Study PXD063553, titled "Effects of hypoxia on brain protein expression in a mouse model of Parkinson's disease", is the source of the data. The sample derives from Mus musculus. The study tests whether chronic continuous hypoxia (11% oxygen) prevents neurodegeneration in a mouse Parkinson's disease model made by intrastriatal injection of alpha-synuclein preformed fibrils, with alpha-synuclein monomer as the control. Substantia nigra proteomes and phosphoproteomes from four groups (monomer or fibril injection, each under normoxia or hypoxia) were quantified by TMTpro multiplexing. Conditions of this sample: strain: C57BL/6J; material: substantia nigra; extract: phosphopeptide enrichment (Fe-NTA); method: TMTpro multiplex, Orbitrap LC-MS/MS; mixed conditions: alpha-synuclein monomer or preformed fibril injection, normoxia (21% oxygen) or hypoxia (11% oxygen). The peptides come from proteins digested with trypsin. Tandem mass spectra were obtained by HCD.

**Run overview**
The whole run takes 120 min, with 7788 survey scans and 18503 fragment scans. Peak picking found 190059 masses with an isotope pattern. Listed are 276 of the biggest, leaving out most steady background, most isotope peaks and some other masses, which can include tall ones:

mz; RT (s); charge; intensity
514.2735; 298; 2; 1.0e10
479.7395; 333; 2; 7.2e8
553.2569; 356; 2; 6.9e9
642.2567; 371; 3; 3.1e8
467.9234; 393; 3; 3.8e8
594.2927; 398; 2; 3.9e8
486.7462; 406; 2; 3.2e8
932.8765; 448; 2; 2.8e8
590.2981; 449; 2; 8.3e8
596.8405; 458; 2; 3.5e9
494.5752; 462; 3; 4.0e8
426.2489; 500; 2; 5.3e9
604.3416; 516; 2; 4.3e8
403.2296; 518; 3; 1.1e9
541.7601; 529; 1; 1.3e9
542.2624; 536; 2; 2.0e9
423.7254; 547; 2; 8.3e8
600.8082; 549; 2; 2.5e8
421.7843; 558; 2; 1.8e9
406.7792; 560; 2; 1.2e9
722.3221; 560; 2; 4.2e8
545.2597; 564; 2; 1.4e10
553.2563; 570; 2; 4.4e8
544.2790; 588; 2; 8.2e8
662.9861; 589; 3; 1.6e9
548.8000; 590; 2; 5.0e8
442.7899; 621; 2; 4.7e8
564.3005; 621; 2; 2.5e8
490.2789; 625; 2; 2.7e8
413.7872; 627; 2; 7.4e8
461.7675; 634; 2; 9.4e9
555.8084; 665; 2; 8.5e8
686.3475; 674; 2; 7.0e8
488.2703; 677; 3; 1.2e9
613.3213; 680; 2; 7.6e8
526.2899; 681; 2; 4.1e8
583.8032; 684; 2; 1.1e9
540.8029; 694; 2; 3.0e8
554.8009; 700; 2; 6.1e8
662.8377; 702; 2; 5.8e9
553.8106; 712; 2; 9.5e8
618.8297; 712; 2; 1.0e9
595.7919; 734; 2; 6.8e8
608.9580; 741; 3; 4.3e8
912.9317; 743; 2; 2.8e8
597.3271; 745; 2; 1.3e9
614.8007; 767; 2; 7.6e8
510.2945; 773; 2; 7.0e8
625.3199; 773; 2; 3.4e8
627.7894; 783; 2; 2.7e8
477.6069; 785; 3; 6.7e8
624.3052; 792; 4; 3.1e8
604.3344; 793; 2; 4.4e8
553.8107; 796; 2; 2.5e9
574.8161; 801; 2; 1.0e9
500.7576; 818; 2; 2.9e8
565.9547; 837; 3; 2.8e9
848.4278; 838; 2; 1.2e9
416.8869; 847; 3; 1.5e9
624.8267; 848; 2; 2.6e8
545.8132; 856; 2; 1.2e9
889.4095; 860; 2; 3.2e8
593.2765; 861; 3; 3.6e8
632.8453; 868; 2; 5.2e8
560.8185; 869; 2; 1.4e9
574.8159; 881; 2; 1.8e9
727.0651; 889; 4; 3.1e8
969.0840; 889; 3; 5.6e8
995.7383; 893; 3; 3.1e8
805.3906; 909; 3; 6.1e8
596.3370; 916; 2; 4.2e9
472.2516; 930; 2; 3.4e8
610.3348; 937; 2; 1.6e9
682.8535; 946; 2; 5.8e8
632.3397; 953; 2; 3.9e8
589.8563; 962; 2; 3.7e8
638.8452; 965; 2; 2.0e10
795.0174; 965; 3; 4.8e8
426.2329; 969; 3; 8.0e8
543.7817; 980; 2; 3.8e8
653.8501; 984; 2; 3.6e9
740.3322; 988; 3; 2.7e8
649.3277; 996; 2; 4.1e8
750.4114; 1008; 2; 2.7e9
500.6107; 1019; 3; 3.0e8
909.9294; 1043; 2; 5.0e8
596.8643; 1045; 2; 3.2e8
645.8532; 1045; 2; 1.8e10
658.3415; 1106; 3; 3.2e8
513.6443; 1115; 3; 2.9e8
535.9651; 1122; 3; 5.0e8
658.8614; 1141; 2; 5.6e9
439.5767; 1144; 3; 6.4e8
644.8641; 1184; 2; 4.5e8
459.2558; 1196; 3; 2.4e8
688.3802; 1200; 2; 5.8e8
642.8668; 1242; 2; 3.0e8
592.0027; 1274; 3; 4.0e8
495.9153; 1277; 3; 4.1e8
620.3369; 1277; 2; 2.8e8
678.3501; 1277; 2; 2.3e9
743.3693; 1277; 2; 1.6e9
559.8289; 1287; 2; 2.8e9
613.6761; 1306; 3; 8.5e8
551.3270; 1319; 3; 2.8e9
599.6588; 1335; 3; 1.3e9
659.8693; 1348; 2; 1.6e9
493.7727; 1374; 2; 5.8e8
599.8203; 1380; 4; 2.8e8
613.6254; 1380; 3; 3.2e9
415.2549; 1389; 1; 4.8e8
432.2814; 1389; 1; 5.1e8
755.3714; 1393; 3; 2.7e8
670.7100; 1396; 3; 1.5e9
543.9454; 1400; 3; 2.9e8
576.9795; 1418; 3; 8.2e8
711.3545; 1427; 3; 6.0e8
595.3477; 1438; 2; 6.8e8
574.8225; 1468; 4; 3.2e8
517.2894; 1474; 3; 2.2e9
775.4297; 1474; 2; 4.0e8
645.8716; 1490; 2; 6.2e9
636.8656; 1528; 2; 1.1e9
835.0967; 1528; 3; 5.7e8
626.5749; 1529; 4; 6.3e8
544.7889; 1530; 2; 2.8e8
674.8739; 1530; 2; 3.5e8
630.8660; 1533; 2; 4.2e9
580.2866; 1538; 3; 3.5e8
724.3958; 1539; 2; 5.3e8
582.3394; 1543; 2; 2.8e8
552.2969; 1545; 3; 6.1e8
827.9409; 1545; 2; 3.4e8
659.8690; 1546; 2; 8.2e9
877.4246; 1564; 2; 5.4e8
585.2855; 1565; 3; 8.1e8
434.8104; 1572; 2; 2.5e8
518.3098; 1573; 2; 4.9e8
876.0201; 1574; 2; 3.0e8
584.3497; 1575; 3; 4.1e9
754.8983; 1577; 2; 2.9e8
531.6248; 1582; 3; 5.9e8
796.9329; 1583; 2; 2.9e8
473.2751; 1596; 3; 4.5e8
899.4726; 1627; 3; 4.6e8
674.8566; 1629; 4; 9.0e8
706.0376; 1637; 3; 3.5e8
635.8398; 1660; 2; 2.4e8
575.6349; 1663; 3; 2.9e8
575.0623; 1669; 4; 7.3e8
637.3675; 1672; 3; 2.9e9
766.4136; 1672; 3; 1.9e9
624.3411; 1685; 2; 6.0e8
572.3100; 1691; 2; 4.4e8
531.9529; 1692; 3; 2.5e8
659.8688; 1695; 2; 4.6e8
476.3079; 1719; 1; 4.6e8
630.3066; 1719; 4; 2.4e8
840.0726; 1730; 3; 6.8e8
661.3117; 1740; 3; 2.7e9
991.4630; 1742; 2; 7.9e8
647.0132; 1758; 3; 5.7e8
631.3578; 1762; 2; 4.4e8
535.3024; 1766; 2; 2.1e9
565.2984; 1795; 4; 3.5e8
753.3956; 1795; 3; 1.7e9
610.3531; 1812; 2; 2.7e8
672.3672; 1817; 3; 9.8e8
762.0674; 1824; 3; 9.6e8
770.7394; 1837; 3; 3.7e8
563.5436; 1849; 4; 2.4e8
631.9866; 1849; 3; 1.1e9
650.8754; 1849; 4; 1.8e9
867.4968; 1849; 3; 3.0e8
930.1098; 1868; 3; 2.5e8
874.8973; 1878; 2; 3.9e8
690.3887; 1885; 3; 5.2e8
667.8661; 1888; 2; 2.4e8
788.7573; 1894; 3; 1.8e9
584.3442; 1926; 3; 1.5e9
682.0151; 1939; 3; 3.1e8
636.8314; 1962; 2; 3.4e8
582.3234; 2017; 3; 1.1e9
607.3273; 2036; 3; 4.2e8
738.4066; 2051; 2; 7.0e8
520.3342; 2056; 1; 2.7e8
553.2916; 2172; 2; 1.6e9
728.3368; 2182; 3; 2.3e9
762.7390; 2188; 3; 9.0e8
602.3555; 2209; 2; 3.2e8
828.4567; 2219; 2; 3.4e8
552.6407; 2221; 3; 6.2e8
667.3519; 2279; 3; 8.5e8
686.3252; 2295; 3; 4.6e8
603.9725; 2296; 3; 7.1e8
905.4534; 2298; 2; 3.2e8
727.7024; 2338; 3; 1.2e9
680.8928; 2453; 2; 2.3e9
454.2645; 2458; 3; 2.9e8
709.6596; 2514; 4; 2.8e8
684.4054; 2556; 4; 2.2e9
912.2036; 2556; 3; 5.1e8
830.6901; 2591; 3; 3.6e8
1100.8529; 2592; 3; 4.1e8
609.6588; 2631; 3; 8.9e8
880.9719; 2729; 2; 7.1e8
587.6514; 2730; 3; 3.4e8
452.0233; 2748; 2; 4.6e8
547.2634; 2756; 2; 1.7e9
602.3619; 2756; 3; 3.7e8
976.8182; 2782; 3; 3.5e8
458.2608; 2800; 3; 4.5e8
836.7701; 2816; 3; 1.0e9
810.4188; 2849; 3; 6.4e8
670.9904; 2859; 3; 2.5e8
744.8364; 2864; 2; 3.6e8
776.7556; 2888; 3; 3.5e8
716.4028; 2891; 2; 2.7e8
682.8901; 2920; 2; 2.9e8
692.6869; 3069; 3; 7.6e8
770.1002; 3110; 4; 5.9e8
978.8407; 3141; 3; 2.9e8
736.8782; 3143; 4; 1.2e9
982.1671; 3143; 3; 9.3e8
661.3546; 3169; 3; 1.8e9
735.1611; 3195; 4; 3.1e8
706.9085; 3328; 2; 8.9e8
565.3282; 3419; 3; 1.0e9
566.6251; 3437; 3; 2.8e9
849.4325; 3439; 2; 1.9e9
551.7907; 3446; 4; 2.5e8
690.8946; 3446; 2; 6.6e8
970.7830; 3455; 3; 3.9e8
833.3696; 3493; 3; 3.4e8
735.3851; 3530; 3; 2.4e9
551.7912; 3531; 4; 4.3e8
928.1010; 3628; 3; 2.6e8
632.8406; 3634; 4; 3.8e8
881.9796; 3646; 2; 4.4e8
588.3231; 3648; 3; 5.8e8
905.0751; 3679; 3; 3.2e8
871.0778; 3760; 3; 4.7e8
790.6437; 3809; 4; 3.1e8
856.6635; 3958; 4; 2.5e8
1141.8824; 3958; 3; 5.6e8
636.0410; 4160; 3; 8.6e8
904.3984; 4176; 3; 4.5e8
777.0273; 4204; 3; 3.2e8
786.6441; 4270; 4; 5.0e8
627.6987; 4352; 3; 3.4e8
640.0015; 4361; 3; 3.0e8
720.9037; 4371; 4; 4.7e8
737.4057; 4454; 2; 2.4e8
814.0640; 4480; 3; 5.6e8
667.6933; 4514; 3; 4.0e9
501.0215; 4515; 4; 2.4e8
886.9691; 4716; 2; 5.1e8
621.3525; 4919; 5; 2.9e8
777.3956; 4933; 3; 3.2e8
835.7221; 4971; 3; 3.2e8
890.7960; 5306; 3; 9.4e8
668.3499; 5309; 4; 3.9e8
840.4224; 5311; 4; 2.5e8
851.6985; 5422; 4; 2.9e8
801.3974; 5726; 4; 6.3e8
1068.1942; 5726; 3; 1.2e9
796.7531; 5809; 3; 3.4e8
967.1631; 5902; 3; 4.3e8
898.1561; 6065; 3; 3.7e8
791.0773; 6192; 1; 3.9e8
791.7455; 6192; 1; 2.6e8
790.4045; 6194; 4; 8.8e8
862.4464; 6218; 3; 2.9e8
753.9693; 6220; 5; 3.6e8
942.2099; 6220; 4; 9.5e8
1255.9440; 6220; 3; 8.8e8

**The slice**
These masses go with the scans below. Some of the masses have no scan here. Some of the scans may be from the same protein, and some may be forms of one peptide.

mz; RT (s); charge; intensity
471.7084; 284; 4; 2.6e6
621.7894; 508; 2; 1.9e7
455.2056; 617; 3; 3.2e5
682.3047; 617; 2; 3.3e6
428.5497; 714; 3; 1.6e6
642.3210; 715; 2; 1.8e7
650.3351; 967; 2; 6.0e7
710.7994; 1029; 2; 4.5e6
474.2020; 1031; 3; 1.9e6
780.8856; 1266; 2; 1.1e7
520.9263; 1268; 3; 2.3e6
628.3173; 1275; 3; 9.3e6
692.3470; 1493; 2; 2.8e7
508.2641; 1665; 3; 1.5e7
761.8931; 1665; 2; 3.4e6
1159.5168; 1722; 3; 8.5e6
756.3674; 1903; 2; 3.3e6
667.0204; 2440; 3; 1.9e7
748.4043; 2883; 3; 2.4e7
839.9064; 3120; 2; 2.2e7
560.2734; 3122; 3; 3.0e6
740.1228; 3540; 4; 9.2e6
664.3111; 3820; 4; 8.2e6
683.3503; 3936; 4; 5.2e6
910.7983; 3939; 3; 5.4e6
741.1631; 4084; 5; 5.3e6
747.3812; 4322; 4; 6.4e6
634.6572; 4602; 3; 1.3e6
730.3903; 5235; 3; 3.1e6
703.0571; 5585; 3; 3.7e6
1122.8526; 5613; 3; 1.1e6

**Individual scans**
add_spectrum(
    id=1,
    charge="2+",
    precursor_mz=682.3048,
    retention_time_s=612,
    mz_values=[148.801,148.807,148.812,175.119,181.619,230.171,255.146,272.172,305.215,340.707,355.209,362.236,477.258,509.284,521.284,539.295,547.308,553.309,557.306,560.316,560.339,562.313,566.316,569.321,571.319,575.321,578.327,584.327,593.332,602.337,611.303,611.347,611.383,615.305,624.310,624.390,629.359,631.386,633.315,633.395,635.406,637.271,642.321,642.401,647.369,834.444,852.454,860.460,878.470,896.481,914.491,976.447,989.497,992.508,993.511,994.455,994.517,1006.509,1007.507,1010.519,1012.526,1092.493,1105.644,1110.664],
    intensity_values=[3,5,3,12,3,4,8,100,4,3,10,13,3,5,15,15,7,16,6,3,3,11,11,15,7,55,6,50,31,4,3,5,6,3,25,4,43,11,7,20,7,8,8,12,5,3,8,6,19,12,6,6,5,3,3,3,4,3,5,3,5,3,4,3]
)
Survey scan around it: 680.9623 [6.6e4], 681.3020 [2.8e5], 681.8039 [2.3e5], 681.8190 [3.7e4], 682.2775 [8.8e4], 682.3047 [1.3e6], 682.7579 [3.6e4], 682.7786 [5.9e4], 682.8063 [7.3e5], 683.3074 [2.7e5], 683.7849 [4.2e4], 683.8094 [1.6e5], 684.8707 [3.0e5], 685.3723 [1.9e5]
Ion assignments:
y1 175.119
y2-NH3 255.146
y2 272.172
cleaved tag 305.215
y3-H3PO4 355.209
b1 362.236
y5-H3PO4 539.295
b3 560.339
b4-H3PO4 629.359
parent-H3PO4^2+ 633.315
y5 637.271
b7-H3PO4 994.455
Proposed sequence: (+304.21)-GPTS(+79.97)PST(+79.97)PR
Match confidence: fairly high, 95%
Next best: n/a
From: Neural proliferation differentiation and control protein 1 (Npdc1, Q64322)

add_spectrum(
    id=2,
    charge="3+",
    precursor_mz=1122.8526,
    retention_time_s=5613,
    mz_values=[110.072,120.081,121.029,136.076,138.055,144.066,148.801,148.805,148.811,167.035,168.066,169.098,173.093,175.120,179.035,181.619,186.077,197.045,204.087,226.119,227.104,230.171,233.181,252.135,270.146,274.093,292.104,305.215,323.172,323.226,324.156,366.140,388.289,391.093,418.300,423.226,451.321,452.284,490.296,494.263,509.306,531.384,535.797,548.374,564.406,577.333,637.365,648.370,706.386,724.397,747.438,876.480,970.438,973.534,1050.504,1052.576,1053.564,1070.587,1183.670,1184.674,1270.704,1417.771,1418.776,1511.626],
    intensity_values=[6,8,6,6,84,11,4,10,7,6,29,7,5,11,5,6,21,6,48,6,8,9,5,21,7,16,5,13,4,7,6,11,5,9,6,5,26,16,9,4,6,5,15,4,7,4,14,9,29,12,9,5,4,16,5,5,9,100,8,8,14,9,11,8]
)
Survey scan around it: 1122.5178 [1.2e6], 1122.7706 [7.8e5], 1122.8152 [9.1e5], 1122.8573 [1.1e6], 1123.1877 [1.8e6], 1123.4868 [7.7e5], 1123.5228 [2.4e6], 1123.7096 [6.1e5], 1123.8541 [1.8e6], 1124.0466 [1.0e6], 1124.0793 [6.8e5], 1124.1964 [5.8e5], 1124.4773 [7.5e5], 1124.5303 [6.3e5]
Ion assignments:
F immonium 120.081
y1 175.120
internal PAT-H2O 252.135
internal PAT 270.146
cleaved tag 305.215
internal PPE 324.156
internal C(+57.02)DD 391.093
internal PPEV 423.226
b1 452.284
internal PPEVA 494.263
b2 509.306
y10^2+ 535.797
y5 577.333
b3 637.365
y6 648.370
b4-H2O 706.386
b4 724.397
y7 747.438
y8 876.480
b6-H2O 970.438
y9 973.534
b7-H3PO4 1050.504
y10-H2O 1052.576
y10-NH3 1053.564
y10 1070.587
y11 1183.670
y11 iso1 1184.674
y12 1270.704
y13 1417.771
y13 iso1 1418.776
b11-H3PO4 1511.626
Proposed sequence: (+304.21)-FGQSPS(+79.97)C(+57.02)AC(+57.02)DDPATAFSLPPEVATSTLR
Match confidence: low, 60%
Next best: (+304.21)-FGQS(+79.97)PSC(+57.02)AC(+57.02)DDPATAFSLPPEVATSTLR [very low, 35%]
From: XK-related protein 4 (Xkr4, Q5GH67)

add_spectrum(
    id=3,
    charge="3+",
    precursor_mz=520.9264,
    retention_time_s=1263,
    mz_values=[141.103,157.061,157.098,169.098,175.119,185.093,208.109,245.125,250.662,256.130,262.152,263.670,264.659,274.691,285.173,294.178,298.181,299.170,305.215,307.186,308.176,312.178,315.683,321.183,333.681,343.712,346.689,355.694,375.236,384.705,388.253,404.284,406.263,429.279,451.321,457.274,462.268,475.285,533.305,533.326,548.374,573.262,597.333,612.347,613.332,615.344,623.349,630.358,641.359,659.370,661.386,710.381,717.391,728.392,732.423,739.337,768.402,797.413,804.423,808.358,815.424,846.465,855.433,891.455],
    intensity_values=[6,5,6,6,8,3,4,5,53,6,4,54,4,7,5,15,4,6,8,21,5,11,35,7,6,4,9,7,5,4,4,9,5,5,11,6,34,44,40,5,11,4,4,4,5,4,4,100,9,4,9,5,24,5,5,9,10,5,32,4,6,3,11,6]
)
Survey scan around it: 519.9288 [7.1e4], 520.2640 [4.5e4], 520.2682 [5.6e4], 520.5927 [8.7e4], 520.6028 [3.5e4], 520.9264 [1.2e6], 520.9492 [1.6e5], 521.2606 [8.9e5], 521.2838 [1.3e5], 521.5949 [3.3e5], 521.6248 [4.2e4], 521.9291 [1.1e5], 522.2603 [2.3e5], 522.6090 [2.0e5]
Ion assignments:
internal PA-CO 141.103
internal PS-CO 157.098
internal PA 169.098
y1 175.119
internal PS 185.093
y2-NH3 245.125
internal SPA 256.130
y2 262.152
cleaved tag 305.215
y6^2+ 315.683
y3 375.236
b1 406.263
y4 462.268
b2-H3PO4 475.285
y5 533.305
b2 573.262
y6-H2O 612.347
y6-NH3 613.332
y6 630.358
b4-H3PO4 659.370
y7 717.391
b4-H2O 739.337
y8 804.423
y9 891.455
Proposed sequence: (+304.21)-TS(+79.97)PSSSPASLSR
Match confidence: high, 98%
Next best: n/a
From: Choline-phosphate cytidylyltransferase A (Pcyt1a, P49586)

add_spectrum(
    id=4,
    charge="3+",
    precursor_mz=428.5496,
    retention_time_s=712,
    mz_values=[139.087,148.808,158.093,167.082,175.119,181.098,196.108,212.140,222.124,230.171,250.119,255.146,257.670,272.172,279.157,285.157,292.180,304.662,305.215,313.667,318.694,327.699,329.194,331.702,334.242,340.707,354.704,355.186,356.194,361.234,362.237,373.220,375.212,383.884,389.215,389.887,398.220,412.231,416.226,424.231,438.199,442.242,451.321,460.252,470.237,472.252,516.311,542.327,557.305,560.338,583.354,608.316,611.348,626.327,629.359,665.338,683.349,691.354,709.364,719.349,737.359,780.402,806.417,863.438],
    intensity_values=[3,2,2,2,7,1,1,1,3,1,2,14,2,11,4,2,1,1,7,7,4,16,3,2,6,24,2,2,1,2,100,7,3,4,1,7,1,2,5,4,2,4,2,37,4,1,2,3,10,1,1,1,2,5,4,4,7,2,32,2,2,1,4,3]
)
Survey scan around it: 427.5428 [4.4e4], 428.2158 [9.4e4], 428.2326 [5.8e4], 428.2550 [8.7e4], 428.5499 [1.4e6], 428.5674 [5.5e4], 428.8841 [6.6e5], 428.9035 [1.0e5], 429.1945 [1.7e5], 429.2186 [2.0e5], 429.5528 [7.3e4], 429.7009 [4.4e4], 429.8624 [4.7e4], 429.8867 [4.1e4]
Relative to scan 1, the neutral mass is about 79.97 Da lighter. The peaks in common include scan 1's b1, b3, y1 and y2. Shifted by that mass: that scan's y5 to 557.305.
Ion assignments:
y1-NH3 158.093
y1 175.119
y2-NH3 255.146
y2 272.172
y5^2+ 279.157
cleaved tag 305.215
y6-H3PO4^2+ 313.667
a1 334.242
y3-NH3 356.194
b1 362.237
y3 373.220
y4-H2O 442.242
y4 460.252
b3-H2O 542.327
y5 557.305
b3 560.338
y6-H3PO4 626.327
b4-H3PO4 629.359
Proposed sequence: (+304.21)-GPTS(+79.97)PSTPR
Match confidence: high, 99%
Next best: n/a
From: Neural proliferation differentiation and control protein 1 (Npdc1, Q64322)

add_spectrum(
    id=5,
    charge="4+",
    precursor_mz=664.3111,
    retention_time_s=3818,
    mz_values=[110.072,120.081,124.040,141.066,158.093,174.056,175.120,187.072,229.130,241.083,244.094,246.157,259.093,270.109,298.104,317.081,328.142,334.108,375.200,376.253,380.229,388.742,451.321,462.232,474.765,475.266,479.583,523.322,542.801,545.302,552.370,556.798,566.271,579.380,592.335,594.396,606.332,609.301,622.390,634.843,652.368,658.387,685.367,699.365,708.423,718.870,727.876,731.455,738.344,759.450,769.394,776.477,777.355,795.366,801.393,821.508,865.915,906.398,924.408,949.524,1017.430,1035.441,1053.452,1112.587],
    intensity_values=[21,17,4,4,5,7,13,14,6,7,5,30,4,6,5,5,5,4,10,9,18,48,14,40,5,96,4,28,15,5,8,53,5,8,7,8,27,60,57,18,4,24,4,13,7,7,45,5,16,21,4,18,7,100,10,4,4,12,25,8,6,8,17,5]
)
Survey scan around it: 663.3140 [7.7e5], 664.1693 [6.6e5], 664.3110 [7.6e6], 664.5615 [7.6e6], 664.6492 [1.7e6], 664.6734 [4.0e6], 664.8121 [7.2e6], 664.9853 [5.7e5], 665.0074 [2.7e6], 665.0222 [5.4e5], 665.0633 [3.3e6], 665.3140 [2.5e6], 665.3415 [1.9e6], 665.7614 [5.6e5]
Ion assignments: none
Proposed sequence: no peptide assigned

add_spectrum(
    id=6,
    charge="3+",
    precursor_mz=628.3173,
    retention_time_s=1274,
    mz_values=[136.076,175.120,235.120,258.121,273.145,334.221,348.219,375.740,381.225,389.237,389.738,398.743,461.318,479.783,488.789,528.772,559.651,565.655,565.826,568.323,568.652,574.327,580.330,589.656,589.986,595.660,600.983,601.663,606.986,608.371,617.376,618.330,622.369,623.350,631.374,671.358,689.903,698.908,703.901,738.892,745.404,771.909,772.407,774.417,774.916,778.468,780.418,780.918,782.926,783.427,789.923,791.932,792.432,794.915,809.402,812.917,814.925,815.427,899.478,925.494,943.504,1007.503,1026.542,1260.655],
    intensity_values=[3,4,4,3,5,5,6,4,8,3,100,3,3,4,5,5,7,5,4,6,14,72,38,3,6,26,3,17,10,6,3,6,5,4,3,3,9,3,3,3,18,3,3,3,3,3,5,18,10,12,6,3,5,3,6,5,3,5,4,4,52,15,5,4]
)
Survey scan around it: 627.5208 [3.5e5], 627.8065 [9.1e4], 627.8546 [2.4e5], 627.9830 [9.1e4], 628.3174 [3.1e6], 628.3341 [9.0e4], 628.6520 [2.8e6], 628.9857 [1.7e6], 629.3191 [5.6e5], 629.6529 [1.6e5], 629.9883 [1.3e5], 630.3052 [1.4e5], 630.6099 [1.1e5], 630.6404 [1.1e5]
Ion assignments:
Y immonium 136.076
y1 175.120
b3^2+ 348.219
b4-H3PO4^2+ 389.738
b1 461.318
b6-H3PO4^2+ 488.789
b6-H2O^2+ 528.772
b8-H3PO4^2+ 565.826
parent-H3PO4^3+ 595.660
parent-CH4SO^3+ 606.986
b9-H3PO4^2+ 622.369
b9^2+ 671.358
b10-H3PO4^2+ 703.901
y7-CH4SO 745.404
b4-H3PO4 778.468
y7 809.402
y9-CH4SO 943.504
y9 1007.503
Proposed sequence: (+304.21)-RPHT(+79.97)PTPGIYM(+15.99)GR
Match confidence: high, 99%
Next best: n/a
From: Transformer-2 protein homolog beta (Tra2b, P62996)

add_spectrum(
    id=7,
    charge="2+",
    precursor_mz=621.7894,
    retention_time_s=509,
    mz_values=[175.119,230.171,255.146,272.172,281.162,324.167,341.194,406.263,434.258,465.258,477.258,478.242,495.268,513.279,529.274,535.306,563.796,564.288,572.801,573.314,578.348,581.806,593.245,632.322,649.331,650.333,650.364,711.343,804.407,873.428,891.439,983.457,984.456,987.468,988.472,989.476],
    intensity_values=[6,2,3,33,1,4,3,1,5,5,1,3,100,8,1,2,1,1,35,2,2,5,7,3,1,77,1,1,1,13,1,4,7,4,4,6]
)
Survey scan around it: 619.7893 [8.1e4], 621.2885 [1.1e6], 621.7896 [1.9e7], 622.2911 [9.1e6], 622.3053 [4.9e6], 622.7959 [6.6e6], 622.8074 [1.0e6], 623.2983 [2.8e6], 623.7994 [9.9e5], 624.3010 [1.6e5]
Ion assignments:
y1 175.119
y2-NH3 255.146
y2 272.172
y3-H3PO4 341.194
a1 406.263
b1 434.258
y5-H3PO4 495.268
b2 535.306
parent-H3PO4^2+ 572.801
y5 593.245
b3-H2O 632.322
b3 650.333
y7-H3PO4 711.343
b5 804.407
b6-H3PO4 873.428
Proposed sequence: (+304.21)-ETDPGS(+79.97)PR
Match confidence: high, 99%
Next best: n/a
From: Vigilin (Hdlbp, Q8VDJ3)

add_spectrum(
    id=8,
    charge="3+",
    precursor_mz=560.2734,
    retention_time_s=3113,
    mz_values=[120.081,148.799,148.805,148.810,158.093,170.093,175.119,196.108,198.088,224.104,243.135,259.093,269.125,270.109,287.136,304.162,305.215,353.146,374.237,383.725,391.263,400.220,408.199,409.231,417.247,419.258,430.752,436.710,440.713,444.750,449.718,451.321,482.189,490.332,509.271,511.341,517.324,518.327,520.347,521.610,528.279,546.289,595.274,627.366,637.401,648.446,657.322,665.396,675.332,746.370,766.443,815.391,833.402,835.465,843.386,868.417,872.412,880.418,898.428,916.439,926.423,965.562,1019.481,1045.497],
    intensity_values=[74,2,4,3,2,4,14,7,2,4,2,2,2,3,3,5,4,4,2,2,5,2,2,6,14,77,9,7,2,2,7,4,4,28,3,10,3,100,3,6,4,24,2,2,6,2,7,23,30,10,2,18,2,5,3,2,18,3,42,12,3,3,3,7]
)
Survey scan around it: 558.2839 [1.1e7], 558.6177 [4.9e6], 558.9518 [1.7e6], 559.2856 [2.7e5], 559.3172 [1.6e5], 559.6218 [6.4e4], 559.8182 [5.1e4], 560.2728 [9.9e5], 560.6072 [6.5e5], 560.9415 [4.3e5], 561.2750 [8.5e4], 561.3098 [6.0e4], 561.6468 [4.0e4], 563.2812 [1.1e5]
Ion assignments:
F immonium 120.081
y1-NH3 158.093
y1 175.119
internal EL 243.135
internal EE 259.093
y2-NH3 287.136
y2 304.162
cleaved tag 305.215
a1 391.263
y3-NH3 400.220
y7-H3PO4^2+ 408.199
y3 417.247
b1 419.258
a2 490.332
b2 518.327
y4-H2O 528.279
y4 546.289
a3 637.401
y5-H2O 657.322
b3 665.396
y5 675.332
y6 746.370
b4 766.443
y7-H3PO4 815.391
b5-H3PO4 835.465
y8-H3PO4 916.439
Proposed sequence: (+304.21)-NVFTS(+79.97)AEELER
Match confidence: high, 99%
Next best: n/a
From: Protein eva-1 homolog A (Eva1a, Q91WM6) (or a close relative)

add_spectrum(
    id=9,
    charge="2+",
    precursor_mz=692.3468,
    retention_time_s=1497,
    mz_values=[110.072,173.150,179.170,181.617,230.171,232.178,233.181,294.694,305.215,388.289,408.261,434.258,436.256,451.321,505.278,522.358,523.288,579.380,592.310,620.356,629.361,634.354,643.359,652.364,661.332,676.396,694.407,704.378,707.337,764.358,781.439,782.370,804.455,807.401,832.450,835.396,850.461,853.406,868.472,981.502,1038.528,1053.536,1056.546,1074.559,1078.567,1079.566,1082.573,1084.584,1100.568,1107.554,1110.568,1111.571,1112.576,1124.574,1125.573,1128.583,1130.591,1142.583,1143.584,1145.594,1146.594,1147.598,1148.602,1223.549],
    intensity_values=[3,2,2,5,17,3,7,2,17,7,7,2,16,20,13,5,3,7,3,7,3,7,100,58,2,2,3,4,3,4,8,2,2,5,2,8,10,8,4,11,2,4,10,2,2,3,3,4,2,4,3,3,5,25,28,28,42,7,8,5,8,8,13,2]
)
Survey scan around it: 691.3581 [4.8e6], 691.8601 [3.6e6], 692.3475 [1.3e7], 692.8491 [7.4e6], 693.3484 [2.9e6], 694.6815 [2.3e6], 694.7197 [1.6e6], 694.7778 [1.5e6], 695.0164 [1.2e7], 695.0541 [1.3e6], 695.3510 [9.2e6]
Ion assignments:
cleaved tag 305.215
a1 408.261
b1 436.256
y1 451.321
b2-H3PO4 505.278
parent-H3PO4^2+ 643.359
y5 781.439
b6-H3PO4 835.396
y6-H3PO4 850.461
Proposed sequence: (+304.21)-MS(+79.97)EGGSK(+304.21)
Match confidence: low, 40%
Next best: (+304.21)-MSEGGS(+79.97)K(+304.21) [very low, 5%]; another sequence or form [low, 55%]
From: RING finger protein 222 (Rnf222, Q8CEF8), if the peptide is right

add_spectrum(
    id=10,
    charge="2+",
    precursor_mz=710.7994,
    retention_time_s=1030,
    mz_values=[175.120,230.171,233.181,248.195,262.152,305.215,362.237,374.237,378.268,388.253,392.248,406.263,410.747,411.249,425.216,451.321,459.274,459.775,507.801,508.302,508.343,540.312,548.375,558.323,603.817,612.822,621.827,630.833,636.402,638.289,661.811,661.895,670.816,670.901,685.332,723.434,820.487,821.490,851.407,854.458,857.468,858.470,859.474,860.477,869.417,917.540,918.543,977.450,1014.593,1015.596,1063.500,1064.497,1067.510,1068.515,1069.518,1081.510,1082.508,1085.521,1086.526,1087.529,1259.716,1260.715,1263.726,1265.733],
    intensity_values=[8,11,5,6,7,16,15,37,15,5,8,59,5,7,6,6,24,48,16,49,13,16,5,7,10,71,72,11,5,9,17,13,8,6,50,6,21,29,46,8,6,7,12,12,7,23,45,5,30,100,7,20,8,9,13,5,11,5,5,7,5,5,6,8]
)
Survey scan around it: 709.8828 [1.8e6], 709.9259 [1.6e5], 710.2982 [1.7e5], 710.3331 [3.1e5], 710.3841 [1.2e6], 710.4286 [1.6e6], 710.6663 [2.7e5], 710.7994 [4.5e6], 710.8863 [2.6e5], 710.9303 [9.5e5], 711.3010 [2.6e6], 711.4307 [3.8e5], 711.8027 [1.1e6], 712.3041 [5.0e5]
Ion assignments:
y1 175.120
y2 262.152
cleaved tag 305.215
y3 425.216
b3-H3PO4 638.289
parent-H3PO4^2+ 661.811
y5 685.332
y7-H3PO4 851.407
Proposed sequence: (+304.21)-S(+79.97)PS(+79.97)PYYSR
Match confidence: fairly high, 90%
Next best: n/a
From: Transformer-2 protein homolog beta (Tra2b, P62996) (or a close relative)
Probable co-eluting peptide: (+304.21)-TPPPSQGK(+304.21)/2 at m/z 710.43, with y1 451.321, y2 508.343, y3 636.402, y4 723.434, y5 820.487, y6 917.540, y7 1014.593

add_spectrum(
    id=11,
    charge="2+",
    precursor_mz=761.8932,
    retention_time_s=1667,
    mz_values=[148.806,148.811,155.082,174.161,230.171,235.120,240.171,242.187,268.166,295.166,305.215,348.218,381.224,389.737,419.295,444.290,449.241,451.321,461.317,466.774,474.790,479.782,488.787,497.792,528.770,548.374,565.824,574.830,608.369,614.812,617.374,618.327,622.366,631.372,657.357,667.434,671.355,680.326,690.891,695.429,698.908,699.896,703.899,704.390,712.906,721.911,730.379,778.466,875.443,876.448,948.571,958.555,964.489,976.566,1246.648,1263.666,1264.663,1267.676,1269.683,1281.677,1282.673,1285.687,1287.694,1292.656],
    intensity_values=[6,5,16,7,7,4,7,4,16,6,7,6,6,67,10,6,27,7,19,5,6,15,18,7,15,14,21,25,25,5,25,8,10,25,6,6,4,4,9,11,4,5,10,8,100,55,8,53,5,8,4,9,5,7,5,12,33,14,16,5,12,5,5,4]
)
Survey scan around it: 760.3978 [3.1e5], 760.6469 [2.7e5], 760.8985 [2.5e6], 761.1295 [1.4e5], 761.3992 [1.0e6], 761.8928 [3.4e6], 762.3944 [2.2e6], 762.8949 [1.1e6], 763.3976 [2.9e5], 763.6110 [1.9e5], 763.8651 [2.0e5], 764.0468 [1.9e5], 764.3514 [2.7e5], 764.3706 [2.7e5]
Relative to scan 6, the neutral mass is about 360.16 Da lighter. The peaks in common include scan 6's b1 and b9^2+. Shifted by that mass: scan 6's y7 to 449.241 (y4 here).
Ion assignments:
internal PGI 268.166
y2 295.166
cleaved tag 305.215
y4 449.241
b1 461.317
b6-H3PO4^2+ 488.787
b6-H2O^2+ 528.770
b8-H3PO4^2+ 565.824
b8^2+ 614.812
b9-H3PO4^2+ 622.366
a3 667.434
b9^2+ 671.355
b3 695.429
parent-H3PO4^2+ 712.906
y7-H3PO4 730.379
b4-H3PO4 778.466
b4 876.448
y9-H3PO4 964.489
b6-H3PO4 976.566
Proposed sequence: (+304.21)-RPHT(+79.97)PTPGIY
Match confidence: high, 99%
Next best: n/a
From: Transformer-2 protein homolog beta (Tra2b, P62996)

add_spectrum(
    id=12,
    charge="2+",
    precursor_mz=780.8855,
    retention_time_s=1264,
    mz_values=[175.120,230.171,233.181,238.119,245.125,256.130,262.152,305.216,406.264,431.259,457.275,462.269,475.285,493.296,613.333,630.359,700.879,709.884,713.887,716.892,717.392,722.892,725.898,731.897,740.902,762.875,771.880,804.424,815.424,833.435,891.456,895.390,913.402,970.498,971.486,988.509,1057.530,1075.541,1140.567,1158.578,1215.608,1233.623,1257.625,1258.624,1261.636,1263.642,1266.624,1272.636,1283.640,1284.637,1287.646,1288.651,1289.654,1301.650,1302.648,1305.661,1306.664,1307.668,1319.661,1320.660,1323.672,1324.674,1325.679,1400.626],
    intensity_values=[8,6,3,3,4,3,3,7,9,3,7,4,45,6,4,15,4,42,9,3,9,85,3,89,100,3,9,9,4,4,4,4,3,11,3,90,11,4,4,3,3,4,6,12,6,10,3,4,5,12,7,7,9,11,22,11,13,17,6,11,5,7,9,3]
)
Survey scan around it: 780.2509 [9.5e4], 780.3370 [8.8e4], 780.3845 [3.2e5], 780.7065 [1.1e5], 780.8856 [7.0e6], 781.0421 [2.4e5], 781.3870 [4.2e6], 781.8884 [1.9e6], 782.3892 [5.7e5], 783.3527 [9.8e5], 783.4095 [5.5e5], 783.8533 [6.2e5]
The same neutral mass as scan 3, in a different charge state and at about the same time. Recurring here: scan 3's b1, y1, y2, y4, y6, y7, y8 and y9.
Ion assignments:
y1 175.120
internal SPA-H2O 238.119
y2-NH3 245.125
internal SPA 256.130
y2 262.152
cleaved tag 305.216
b1 406.264
y4 462.269
b2-H3PO4 475.285
y6-NH3 613.333
y6 630.359
y7 717.392
parent-H3PO4^2+ 731.897
parent-H2O^2+ 771.880
y8 804.424
b6-H3PO4 833.435
y9 891.456
b6-H2O 913.402
y10-H2O 970.498
y10-NH3 971.486
y10 988.509
y11-H3PO4 1057.530
Proposed sequence: (+304.21)-TS(+79.97)PSSSPASLSR
Match confidence: high, 98%
Next best: n/a
From: Choline-phosphate cytidylyltransferase A (Pcyt1a, P49586)

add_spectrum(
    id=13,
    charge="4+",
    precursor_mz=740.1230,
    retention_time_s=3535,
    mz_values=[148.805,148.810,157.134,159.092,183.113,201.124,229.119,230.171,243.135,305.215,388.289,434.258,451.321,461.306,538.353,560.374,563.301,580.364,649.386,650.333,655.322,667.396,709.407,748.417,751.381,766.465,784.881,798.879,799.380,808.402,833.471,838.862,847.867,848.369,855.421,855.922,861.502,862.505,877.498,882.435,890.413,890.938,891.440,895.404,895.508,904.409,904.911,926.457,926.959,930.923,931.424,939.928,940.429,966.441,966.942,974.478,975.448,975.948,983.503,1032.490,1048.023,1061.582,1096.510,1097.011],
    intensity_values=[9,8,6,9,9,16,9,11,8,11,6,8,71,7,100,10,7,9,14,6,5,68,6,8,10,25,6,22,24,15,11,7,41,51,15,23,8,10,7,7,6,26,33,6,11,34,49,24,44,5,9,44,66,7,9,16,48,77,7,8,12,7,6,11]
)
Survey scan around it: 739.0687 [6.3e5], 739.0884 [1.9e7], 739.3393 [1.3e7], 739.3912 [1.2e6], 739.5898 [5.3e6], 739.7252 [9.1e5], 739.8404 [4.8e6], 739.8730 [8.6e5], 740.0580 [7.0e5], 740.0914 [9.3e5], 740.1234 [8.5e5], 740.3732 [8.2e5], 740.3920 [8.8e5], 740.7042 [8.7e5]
Ion assignments:
internal EV-CO 201.124
internal EV 229.119
internal EL 243.135
cleaved tag 305.215
b1 434.258
y1 451.321
y2 538.353
b2 563.301
y3-H2O 649.386
b3 650.333
b10-H3PO4^2+ 655.322
y3 667.396
b4 751.381
y4 766.465
b13-H3PO4^2+ 798.879
b13-H3PO4^2+ iso1 799.380
b5 808.402
b13-H2O^2+ 838.862
b13^2+ 847.867
b13^2+ iso1 848.369
b14-H3PO4^2+ 855.421
b14-H3PO4^2+ iso1 855.922
y5-H2O 877.498
b15-H3PO4^2+ 890.938
b15-H3PO4^2+ iso1 891.440
b14-H2O^2+ 895.404
y5 895.508
b14^2+ 904.409
b14^2+ iso1 904.911
b16-H3PO4^2+ 926.457
b16-H3PO4^2+ iso1 926.959
b15-H2O^2+ 930.923
b15-H2O^2+ iso1 931.424
b15^2+ 939.928
b15^2+ iso1 940.429
b16-H2O^2+ 966.441
b16-H2O^2+ iso1 966.942
b7-H3PO4 974.478
b16^2+ 975.448
b16^2+ iso1 975.948
b18^2+ 1096.510
b18^2+ iso1 1097.011
Proposed sequence: (+304.21)-EESTGPS(+79.97)PTHTGELAAIEVESK(+304.21)
Match confidence: fairly high, 85%
Next best: (+304.21)-EESTGPSPT(+79.97)HTGELAAIEVESK(+304.21) [very low, 10%]
From: Sorting nexin-15 (Snx15, Q91WE1)

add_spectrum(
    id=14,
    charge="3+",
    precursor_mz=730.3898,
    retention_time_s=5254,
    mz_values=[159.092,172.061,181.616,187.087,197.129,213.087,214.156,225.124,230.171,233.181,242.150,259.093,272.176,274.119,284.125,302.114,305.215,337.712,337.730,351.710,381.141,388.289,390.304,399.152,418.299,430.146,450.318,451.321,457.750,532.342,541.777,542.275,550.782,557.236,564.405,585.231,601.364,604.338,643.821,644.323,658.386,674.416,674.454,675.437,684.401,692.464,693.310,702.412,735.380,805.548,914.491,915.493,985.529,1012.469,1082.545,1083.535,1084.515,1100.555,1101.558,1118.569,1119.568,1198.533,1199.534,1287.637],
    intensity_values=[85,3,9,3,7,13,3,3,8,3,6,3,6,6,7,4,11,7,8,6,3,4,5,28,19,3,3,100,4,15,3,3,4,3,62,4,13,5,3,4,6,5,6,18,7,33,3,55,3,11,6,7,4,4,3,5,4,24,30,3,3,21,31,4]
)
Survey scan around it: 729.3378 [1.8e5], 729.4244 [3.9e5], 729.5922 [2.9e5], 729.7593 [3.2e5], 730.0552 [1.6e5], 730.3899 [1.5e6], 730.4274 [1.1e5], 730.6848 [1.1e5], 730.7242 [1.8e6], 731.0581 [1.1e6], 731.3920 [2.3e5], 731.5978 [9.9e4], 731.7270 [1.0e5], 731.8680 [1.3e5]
Ion assignments:
W immonium 159.092
internal PD 213.087
internal LQ-CO 214.156
internal LQ 242.150
internal DW-CO 274.119
internal PDA 284.125
internal DW 302.114
cleaved tag 305.215
a1 390.304
internal PDAD 399.152
b1 418.299
y1 451.321
b2 532.342
y2 564.405
internal PDADW 585.231
b3-H3PO4 601.364
y3-H2O 674.454
y3-NH3 675.437
y3 692.464
b4-H3PO4 702.412
y4 805.548
b6-H3PO4 914.491
b6-H3PO4 iso1 915.493
b7-H3PO4 985.529
b6 1012.469
b8-H3PO4 1100.555
b8-H3PO4 iso1 1101.558
b8 1198.533
b8 iso1 1199.534
Proposed sequence: (+304.21)-LNS(+79.97)TPDADWLQLK(+304.21)
Match confidence: medium, 70%
Next best: (+304.21)-LNST(+79.97)PDADWLQLK(+304.21) [very low, 30%]
From: Zinc transporter ZIP10 (Slc39a10, Q6P5F6)

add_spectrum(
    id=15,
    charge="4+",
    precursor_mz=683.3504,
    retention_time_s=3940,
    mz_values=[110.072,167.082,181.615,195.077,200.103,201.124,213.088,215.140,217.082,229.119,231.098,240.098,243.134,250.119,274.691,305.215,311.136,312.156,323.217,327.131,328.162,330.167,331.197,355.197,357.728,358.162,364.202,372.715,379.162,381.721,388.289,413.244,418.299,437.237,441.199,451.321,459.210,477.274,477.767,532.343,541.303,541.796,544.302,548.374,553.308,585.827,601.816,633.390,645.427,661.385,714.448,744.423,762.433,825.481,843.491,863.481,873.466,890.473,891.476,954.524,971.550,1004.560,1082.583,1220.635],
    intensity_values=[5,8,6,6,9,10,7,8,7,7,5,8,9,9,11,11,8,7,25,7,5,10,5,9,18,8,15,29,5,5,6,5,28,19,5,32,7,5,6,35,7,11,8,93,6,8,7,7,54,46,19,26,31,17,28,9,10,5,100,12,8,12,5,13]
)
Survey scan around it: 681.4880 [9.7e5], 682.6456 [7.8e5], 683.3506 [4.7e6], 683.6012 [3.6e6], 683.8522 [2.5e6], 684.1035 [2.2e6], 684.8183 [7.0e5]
Ion assignments:
internal AQ 200.103
internal DL-CO 201.124
internal ET-H2O 213.088
internal LT 215.140
internal TD 217.082
internal DL 229.119
internal ET 231.098
internal EL 243.134
y2^2+ 274.691
cleaved tag 305.215
internal LTD-H2O 312.156
y3^2+ 323.217
internal AQQ 328.162
internal LTD 330.167
y4-H3PO4^2+ 357.728
internal DLE 358.162
b1 418.299
y1 451.321
internal ELTD 459.210
b2 532.343
y2 548.374
y8-H3PO4^2+ 585.827
a3 633.390
y3 645.427
b3 661.385
y4-H3PO4 714.448
b4-H2O 744.423
b4 762.433
y5-H3PO4 843.491
a5 863.481
b5-H2O 873.466
b5 891.476
y6-H3PO4 971.550
b6 1004.560
b8 1220.635
Proposed sequence: (+304.21)-LNETELTDLEAQQES(+79.97)PPK(+304.21)
Match confidence: high, 99%
Next best: n/a
From: Zinc transporter ZIP10 (Slc39a10, Q6P5F6)

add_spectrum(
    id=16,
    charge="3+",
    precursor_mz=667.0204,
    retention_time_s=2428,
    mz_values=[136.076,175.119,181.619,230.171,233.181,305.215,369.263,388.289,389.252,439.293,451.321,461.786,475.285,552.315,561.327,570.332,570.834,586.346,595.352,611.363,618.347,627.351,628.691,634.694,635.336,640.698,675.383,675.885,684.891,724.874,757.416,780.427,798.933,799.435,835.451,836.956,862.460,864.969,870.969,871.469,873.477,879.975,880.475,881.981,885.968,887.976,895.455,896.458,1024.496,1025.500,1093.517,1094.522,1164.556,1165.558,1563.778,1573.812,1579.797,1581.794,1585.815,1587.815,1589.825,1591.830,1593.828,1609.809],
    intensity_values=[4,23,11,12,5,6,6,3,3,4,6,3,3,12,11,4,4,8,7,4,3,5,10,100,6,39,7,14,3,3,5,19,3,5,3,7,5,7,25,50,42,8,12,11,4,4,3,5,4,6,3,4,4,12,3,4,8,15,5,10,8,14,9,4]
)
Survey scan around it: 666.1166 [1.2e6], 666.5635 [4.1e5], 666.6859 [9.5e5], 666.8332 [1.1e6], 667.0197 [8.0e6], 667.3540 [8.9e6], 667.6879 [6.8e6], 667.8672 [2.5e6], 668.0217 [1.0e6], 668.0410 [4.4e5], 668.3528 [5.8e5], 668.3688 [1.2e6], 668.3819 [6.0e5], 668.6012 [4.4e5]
Ion assignments:
Y immonium 136.076
y1 175.119
cleaved tag 305.215
b1^2+ 369.263
y3 389.252
b3-H3PO4^2+ 439.293
y4 552.315
b5-H3PO4^2+ 561.327
b7-H3PO4^2+ 675.383
y6 780.427
y7 895.455
y8 1024.496
y9-H3PO4 1093.517
y9-H3PO4 iso1 1094.522
y10-H3PO4 1164.556
Proposed sequence: (+304.21)-K(+304.21)AS(+79.97)EDVEYTLR
Match confidence: high, 99%
Next best: n/a
From: Proton myo-inositol cotransporter (Slc2a13, Q3UHK1)

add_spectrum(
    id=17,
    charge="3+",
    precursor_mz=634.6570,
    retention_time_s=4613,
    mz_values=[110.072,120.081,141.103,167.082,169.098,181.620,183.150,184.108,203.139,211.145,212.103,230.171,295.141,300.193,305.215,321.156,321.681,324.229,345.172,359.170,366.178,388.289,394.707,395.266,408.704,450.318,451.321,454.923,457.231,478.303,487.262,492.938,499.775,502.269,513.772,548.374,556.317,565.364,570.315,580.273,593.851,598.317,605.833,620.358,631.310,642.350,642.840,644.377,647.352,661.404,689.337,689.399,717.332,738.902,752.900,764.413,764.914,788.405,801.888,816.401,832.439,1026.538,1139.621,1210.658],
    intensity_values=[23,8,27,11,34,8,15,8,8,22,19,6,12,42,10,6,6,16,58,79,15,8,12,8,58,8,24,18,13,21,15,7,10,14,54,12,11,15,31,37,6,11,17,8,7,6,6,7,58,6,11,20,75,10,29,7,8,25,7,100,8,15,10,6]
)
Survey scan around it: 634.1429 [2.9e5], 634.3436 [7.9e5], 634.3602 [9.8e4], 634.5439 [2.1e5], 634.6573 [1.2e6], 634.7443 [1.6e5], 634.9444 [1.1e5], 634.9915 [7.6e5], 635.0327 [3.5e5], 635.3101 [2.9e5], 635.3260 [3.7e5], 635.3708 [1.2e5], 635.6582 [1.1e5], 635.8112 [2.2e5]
Ion assignments:
H immonium 110.072
internal PA-CO 141.103
internal PA 169.098
internal PL-CO 183.150
internal PN-CO 184.108
y2 203.139
internal PL 211.145
internal PN 212.103
y3 300.193
cleaved tag 305.215
internal PLL 324.229
b3^2+ 359.170
internal PLLA 395.266
b4^2+ 408.704
b5^2+ 457.231
b6^2+ 513.772
b7^2+ 570.315
b2 580.273
b8^2+ 605.833
b9-H3PO4^2+ 647.352
a3 689.337
b3 717.332
b11-H3PO4^2+ 752.900
a4 788.405
b11^2+ 801.888
b4 816.401
b6 1026.538
b7 1139.621
b8 1210.658
Proposed sequence: (+304.21)-C(+57.02)DHVPLLAT(+79.97)PNPAL
Match confidence: high, 99%
Next best: n/a
From: Solute carrier family 22 member 17 (Slc22a17, Q9D9E0)

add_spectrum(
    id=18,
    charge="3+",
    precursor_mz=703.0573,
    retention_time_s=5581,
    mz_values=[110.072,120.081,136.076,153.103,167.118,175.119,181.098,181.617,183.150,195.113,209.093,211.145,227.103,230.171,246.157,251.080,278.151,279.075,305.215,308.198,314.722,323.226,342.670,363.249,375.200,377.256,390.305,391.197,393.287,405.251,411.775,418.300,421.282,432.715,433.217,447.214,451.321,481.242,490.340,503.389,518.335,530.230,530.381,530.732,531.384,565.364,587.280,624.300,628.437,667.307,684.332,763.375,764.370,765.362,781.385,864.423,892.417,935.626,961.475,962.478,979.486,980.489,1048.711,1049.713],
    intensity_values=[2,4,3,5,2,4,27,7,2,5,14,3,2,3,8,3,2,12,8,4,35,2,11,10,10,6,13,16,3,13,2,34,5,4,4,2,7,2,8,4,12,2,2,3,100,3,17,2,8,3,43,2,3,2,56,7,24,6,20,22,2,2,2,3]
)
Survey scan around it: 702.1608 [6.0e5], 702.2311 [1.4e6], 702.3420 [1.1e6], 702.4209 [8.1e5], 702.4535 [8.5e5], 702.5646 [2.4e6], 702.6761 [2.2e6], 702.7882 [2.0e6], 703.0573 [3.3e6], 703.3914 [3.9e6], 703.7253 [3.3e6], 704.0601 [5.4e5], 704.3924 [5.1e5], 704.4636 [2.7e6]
Ion assignments:
internal PP-CO 167.118
y1 175.119
internal LP-CO 183.150
internal PP 195.113
internal LP 211.145
y2 246.157
internal PT(+79.97)-CO 251.080
internal PT(+79.97) 279.075
cleaved tag 305.215
internal LPP 308.198
y6^2+ 342.670
y3 375.200
a1 390.305
y7^2+ 391.197
internal LPPP 405.251
b1 418.300
internal PPLI 421.282
y8-H3PO4^2+ 432.715
y9-H3PO4^2+ 481.242
a2 503.389
internal PPPLI 518.335
y9^2+ 530.230
y9^2+ iso1 530.732
b2 531.384
y5 587.280
b3 628.437
y6-NH3 667.307
y6 684.332
y7-H2O 763.375
y7 781.385
y8-H3PO4 864.423
b6 935.626
y9-H3PO4 961.475
y9-H3PO4 iso1 962.478
b7 1048.711
b7 iso1 1049.713
Proposed sequence: (+304.21)-ILPPPLIPT(+79.97)PPPDEAR
Match confidence: high, 99%
Next best: n/a
From: Sorting nexin-15 (Snx15, Q91WE1)

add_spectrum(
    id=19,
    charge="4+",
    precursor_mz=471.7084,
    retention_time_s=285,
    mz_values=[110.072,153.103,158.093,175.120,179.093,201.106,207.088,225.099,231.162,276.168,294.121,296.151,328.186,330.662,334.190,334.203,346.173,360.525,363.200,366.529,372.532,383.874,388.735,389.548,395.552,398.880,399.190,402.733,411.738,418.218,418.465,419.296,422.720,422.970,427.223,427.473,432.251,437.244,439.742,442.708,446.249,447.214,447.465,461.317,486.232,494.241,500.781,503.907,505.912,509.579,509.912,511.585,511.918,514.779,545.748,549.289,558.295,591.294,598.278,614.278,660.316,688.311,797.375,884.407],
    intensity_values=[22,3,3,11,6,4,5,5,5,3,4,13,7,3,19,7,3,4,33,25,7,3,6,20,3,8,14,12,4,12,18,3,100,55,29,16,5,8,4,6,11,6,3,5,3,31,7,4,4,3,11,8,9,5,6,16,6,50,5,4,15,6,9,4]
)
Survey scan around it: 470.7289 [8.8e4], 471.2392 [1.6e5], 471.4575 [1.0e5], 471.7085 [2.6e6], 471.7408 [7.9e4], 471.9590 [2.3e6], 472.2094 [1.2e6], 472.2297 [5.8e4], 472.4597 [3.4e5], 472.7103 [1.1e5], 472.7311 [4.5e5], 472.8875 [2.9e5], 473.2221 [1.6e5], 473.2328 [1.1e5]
Ion assignments:
H immonium 110.072
y1-NH3 158.093
y1 175.120
b1^2+ 231.162
y2 276.168
y5^2+ 296.151
y6-H3PO4^2+ 330.662
b3-H3PO4^2+ 334.203
y3-NH3 346.173
y3 363.200
y7-H3PO4^2+ 399.190
b4-H3PO4^2+ 402.733
b5-H3PO4^2+ 446.249
parent-H3PO4^4+ 447.214
parent-H3PO4^4+ iso1 447.465
b1 461.317
b5-H2O^2+ 486.232
y4 494.241
b6-H3PO4^2+ 514.779
y5 591.294
b7-H3PO4^2+ 598.278
y6-H3PO4 660.316
y7-H3PO4 797.375
Proposed sequence: (+304.21)-RHS(+79.97)HSHS(+79.97)PMSTR
Match confidence: high, 99%
Next best: n/a
From: Transformer-2 protein homolog beta (Tra2b, P62996)

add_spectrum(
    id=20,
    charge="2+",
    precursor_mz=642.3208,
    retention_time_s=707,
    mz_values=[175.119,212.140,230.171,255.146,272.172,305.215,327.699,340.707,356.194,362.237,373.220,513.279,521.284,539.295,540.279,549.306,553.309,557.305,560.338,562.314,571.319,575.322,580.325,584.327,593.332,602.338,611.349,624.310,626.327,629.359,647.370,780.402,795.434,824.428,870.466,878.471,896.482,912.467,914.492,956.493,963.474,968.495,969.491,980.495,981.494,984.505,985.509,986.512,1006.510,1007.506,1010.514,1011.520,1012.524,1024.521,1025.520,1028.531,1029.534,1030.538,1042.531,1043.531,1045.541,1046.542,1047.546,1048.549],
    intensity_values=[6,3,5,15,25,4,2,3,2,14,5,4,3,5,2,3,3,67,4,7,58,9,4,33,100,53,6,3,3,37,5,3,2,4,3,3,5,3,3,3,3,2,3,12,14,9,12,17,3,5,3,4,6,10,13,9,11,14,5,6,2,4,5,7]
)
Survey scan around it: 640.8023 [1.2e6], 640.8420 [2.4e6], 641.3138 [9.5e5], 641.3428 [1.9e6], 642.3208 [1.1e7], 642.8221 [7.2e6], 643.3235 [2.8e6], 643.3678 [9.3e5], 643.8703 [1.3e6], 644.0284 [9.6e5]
Same neutral mass as scan 4, at another charge and at about the same time. The peaks in common include that scan's b1, b3, y1, y2, y3 and y5.
Ion assignments:
y1 175.119
y2-NH3 255.146
y2 272.172
cleaved tag 305.215
y3-NH3 356.194
b1 362.237
y3 373.220
y5-H2O 539.295
y5-NH3 540.279
y5 557.305
b3 560.338
parent-H3PO4^2+ 593.332
y6-H3PO4 626.327
b4-H3PO4 629.359
y8-H3PO4 824.428
b7-H3PO4 914.492
Proposed sequence: (+304.21)-GPTS(+79.97)PSTPR
Match confidence: high, 99%
Next best: n/a
From: Neural proliferation differentiation and control protein 1 (Npdc1, Q64322)

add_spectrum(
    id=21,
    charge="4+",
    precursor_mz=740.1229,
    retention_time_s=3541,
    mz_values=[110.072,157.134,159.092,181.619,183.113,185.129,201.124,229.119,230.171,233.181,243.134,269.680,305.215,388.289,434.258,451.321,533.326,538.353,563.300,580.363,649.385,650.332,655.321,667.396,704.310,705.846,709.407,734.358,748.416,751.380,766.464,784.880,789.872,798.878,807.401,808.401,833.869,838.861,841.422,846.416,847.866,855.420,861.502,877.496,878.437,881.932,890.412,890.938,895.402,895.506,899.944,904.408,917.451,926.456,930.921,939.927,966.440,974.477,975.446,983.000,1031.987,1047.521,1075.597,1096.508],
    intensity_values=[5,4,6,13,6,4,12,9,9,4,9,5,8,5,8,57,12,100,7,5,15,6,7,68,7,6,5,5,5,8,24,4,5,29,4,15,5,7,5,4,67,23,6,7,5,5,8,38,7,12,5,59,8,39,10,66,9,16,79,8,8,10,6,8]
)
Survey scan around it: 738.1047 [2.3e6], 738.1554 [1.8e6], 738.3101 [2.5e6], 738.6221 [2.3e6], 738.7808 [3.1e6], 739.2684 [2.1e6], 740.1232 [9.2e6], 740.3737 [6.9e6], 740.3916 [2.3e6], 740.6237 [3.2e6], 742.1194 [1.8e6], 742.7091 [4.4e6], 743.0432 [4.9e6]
Same precursor as scan 13 and at about the same time. Recurring here: scan 13's b15^2+, b16^2+, b18^2+, y1, y2, y3, y4 and y5.
Ion assignments:
H immonium 110.072
internal LA-CO 157.134
internal LA 185.129
internal EV-CO 201.124
internal EV 229.119
internal EL 243.134
y2^2+ 269.680
cleaved tag 305.215
b1 434.258
y1 451.321
y2 538.353
b2 563.300
y3-H2O 649.385
b3 650.332
b10-H3PO4^2+ 655.321
y3 667.396
b10^2+ 704.310
b11-H3PO4^2+ 705.846
b12-H3PO4^2+ 734.358
b4 751.380
y4 766.464
b13-H3PO4^2+ 798.878
b5 808.401
b13-H2O^2+ 838.861
b13^2+ 847.866
b14-H3PO4^2+ 855.420
y5-H2O 877.496
b15-H3PO4^2+ 890.938
b14-H2O^2+ 895.402
y5 895.506
b14^2+ 904.408
b16-H3PO4^2+ 926.456
b15-H2O^2+ 930.921
b15^2+ 939.927
b16-H2O^2+ 966.440
b7-H3PO4 974.477
b16^2+ 975.446
b17-H3PO4^2+ 983.000
b17^2+ 1031.987
b18-H3PO4^2+ 1047.521
b18^2+ 1096.508
Proposed sequence: (+304.21)-EESTGPS(+79.97)PTHTGELAAIEVESK(+304.21)
Match confidence: fairly high, 95%
Next best: (+304.21)-EESTGPSPT(+79.97)HTGELAAIEVESK(+304.21) [very low, 5%]
From: Sorting nexin-15 (Snx15, Q91WE1)

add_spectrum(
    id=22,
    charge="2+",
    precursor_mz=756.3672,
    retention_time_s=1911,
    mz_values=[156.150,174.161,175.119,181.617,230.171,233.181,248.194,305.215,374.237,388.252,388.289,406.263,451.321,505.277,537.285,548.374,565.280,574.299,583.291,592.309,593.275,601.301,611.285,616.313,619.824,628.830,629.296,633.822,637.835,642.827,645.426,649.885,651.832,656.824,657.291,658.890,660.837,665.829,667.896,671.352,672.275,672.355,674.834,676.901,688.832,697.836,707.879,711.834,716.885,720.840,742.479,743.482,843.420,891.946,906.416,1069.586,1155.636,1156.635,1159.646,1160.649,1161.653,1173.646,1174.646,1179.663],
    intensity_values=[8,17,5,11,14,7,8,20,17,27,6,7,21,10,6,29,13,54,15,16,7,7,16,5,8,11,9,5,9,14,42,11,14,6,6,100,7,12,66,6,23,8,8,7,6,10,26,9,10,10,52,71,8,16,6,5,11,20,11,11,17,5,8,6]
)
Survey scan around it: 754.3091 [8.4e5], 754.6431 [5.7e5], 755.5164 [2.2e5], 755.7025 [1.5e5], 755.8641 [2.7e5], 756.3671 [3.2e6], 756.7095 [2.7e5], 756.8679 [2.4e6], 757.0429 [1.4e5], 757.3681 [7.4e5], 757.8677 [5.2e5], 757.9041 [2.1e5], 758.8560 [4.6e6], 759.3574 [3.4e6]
Ion assignments:
cleaved tag 305.215
y1 451.321
b2-H3PO4 505.277
y2 548.374
y3 645.426
b3-H3PO4 672.275
y4 742.479
Proposed sequence: (+304.21)-S(+79.97)MS(+79.97)PPPK(+304.21)
Match confidence: high, 99%
Next best: n/a
From: Serine/arginine-rich splicing factor 6 (Srsf6, Q3TWW8)

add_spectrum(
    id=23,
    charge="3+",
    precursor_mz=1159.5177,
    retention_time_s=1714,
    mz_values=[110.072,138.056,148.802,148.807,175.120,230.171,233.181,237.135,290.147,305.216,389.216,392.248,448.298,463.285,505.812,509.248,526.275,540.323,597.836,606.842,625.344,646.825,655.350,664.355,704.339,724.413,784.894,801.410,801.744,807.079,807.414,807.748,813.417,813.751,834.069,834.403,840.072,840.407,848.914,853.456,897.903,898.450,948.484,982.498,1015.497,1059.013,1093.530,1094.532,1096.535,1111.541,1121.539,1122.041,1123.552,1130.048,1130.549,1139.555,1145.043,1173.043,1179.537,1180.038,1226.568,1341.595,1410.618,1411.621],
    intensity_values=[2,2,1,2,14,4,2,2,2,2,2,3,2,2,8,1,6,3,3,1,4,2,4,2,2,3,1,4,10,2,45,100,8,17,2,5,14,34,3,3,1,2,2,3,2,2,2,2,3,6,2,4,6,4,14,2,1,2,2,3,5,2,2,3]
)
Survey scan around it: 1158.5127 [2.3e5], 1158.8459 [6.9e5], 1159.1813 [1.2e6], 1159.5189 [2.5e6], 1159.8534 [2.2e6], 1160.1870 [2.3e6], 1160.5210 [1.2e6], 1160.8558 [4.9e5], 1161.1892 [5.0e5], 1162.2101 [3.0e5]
Ion assignments: none
Proposed sequence: unassigned

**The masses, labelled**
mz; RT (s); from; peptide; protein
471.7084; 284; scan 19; (+304.21)-RHS(+79.97)HSHS(+79.97)PMSTR; Tra2b
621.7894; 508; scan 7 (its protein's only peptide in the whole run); (+304.21)-ETDPGS(+79.97)PR; Hdlbp (rests on one peptide)
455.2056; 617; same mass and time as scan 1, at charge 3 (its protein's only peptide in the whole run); (+304.21)-GPTS(+79.97)PST(+79.97)PR; Npdc1 (rests on one peptide)
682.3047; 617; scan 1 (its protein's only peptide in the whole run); (+304.21)-GPTS(+79.97)PST(+79.97)PR; Npdc1 (rests on one peptide)
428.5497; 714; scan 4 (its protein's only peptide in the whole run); (+304.21)-GPTS(+79.97)PSTPR; Npdc1 (rests on one peptide)
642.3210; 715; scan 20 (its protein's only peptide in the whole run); (+304.21)-GPTS(+79.97)PSTPR; Npdc1 (rests on one peptide)
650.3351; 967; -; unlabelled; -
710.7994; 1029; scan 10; (+304.21)-S(+79.97)PS(+79.97)PYYSR; Tra2b (or a close relative)
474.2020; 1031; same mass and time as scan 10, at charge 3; (+304.21)-S(+79.97)PS(+79.97)PYYSR; Tra2b (or a close relative)
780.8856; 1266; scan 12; (+304.21)-TS(+79.97)PSSSPASLSR; Pcyt1a
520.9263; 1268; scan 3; (+304.21)-TS(+79.97)PSSSPASLSR; Pcyt1a
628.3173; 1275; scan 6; (+304.21)-RPHT(+79.97)PTPGIYM(+15.99)GR; Tra2b
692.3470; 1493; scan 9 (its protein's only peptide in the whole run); (+304.21)-MS(+79.97)EGGSK(+304.21) (only a guess); Rnf222, if the peptide is right (rests on one peptide)
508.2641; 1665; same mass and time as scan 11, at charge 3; (+304.21)-RPHT(+79.97)PTPGIY; Tra2b
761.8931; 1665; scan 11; (+304.21)-RPHT(+79.97)PTPGIY; Tra2b
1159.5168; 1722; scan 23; unlabelled; -
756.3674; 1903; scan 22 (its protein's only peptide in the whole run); (+304.21)-S(+79.97)MS(+79.97)PPPK(+304.21); Srsf6 (rests on one peptide)
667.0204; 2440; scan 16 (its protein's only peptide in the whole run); (+304.21)-K(+304.21)AS(+79.97)EDVEYTLR; Slc2a13 (rests on one peptide)
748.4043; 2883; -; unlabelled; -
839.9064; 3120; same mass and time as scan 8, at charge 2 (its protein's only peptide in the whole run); (+304.21)-NVFTS(+79.97)AEELER; Eva1a (or a close relative) (rests on one peptide)
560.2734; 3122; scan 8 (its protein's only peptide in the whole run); (+304.21)-NVFTS(+79.97)AEELER; Eva1a (or a close relative) (rests on one peptide)
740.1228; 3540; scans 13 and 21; (+304.21)-EESTGPS(+79.97)PTHTGELAAIEVESK(+304.21) (site uncertain); Snx15
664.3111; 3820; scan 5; unlabelled; -
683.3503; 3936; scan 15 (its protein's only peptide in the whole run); (+304.21)-LNETELTDLEAQQES(+79.97)PPK(+304.21); Slc39a10 (rests on one peptide)
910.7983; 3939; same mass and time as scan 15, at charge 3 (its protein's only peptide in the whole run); (+304.21)-LNETELTDLEAQQES(+79.97)PPK(+304.21); Slc39a10 (rests on one peptide)
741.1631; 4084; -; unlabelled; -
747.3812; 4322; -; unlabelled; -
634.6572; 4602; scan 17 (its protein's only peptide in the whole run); (+304.21)-C(+57.02)DHVPLLAT(+79.97)PNPAL; Slc22a17 (rests on one peptide)
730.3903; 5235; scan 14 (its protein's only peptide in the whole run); (+304.21)-LNS(+79.97)TPDADWLQLK(+304.21) (site uncertain); Slc39a10 (rests on one peptide)
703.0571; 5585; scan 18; (+304.21)-ILPPPLIPT(+79.97)PPPDEAR; Snx15
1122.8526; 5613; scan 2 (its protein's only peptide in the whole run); (+304.21)-FGQSPS(+79.97)C(+57.02)AC(+57.02)DDPATAFSLPPEVATSTLR (site uncertain); Xkr4 (rests on one peptide)

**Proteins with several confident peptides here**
- Scans 6, 10, 11 and 19: 4 peptides of Transformer-2 protein homolog beta (Tra2b, P62996). These scans cover residues 93-104, 198-210 and 264-271 of its 288 residues. 1 of the peptides could also come from a close relative.
- Scans 13, 18 and 21: 2 peptides of Sorting nexin-15 (Snx15, Q91WE1). These scans cover residues 140-155 and 221-242 of its 337 residues.
- Scans 14 and 15: 2 peptides of Zinc transporter ZIP10 (Slc39a10, Q6P5F6). These scans cover residues 552-564 and 579-596 of its 833 residues.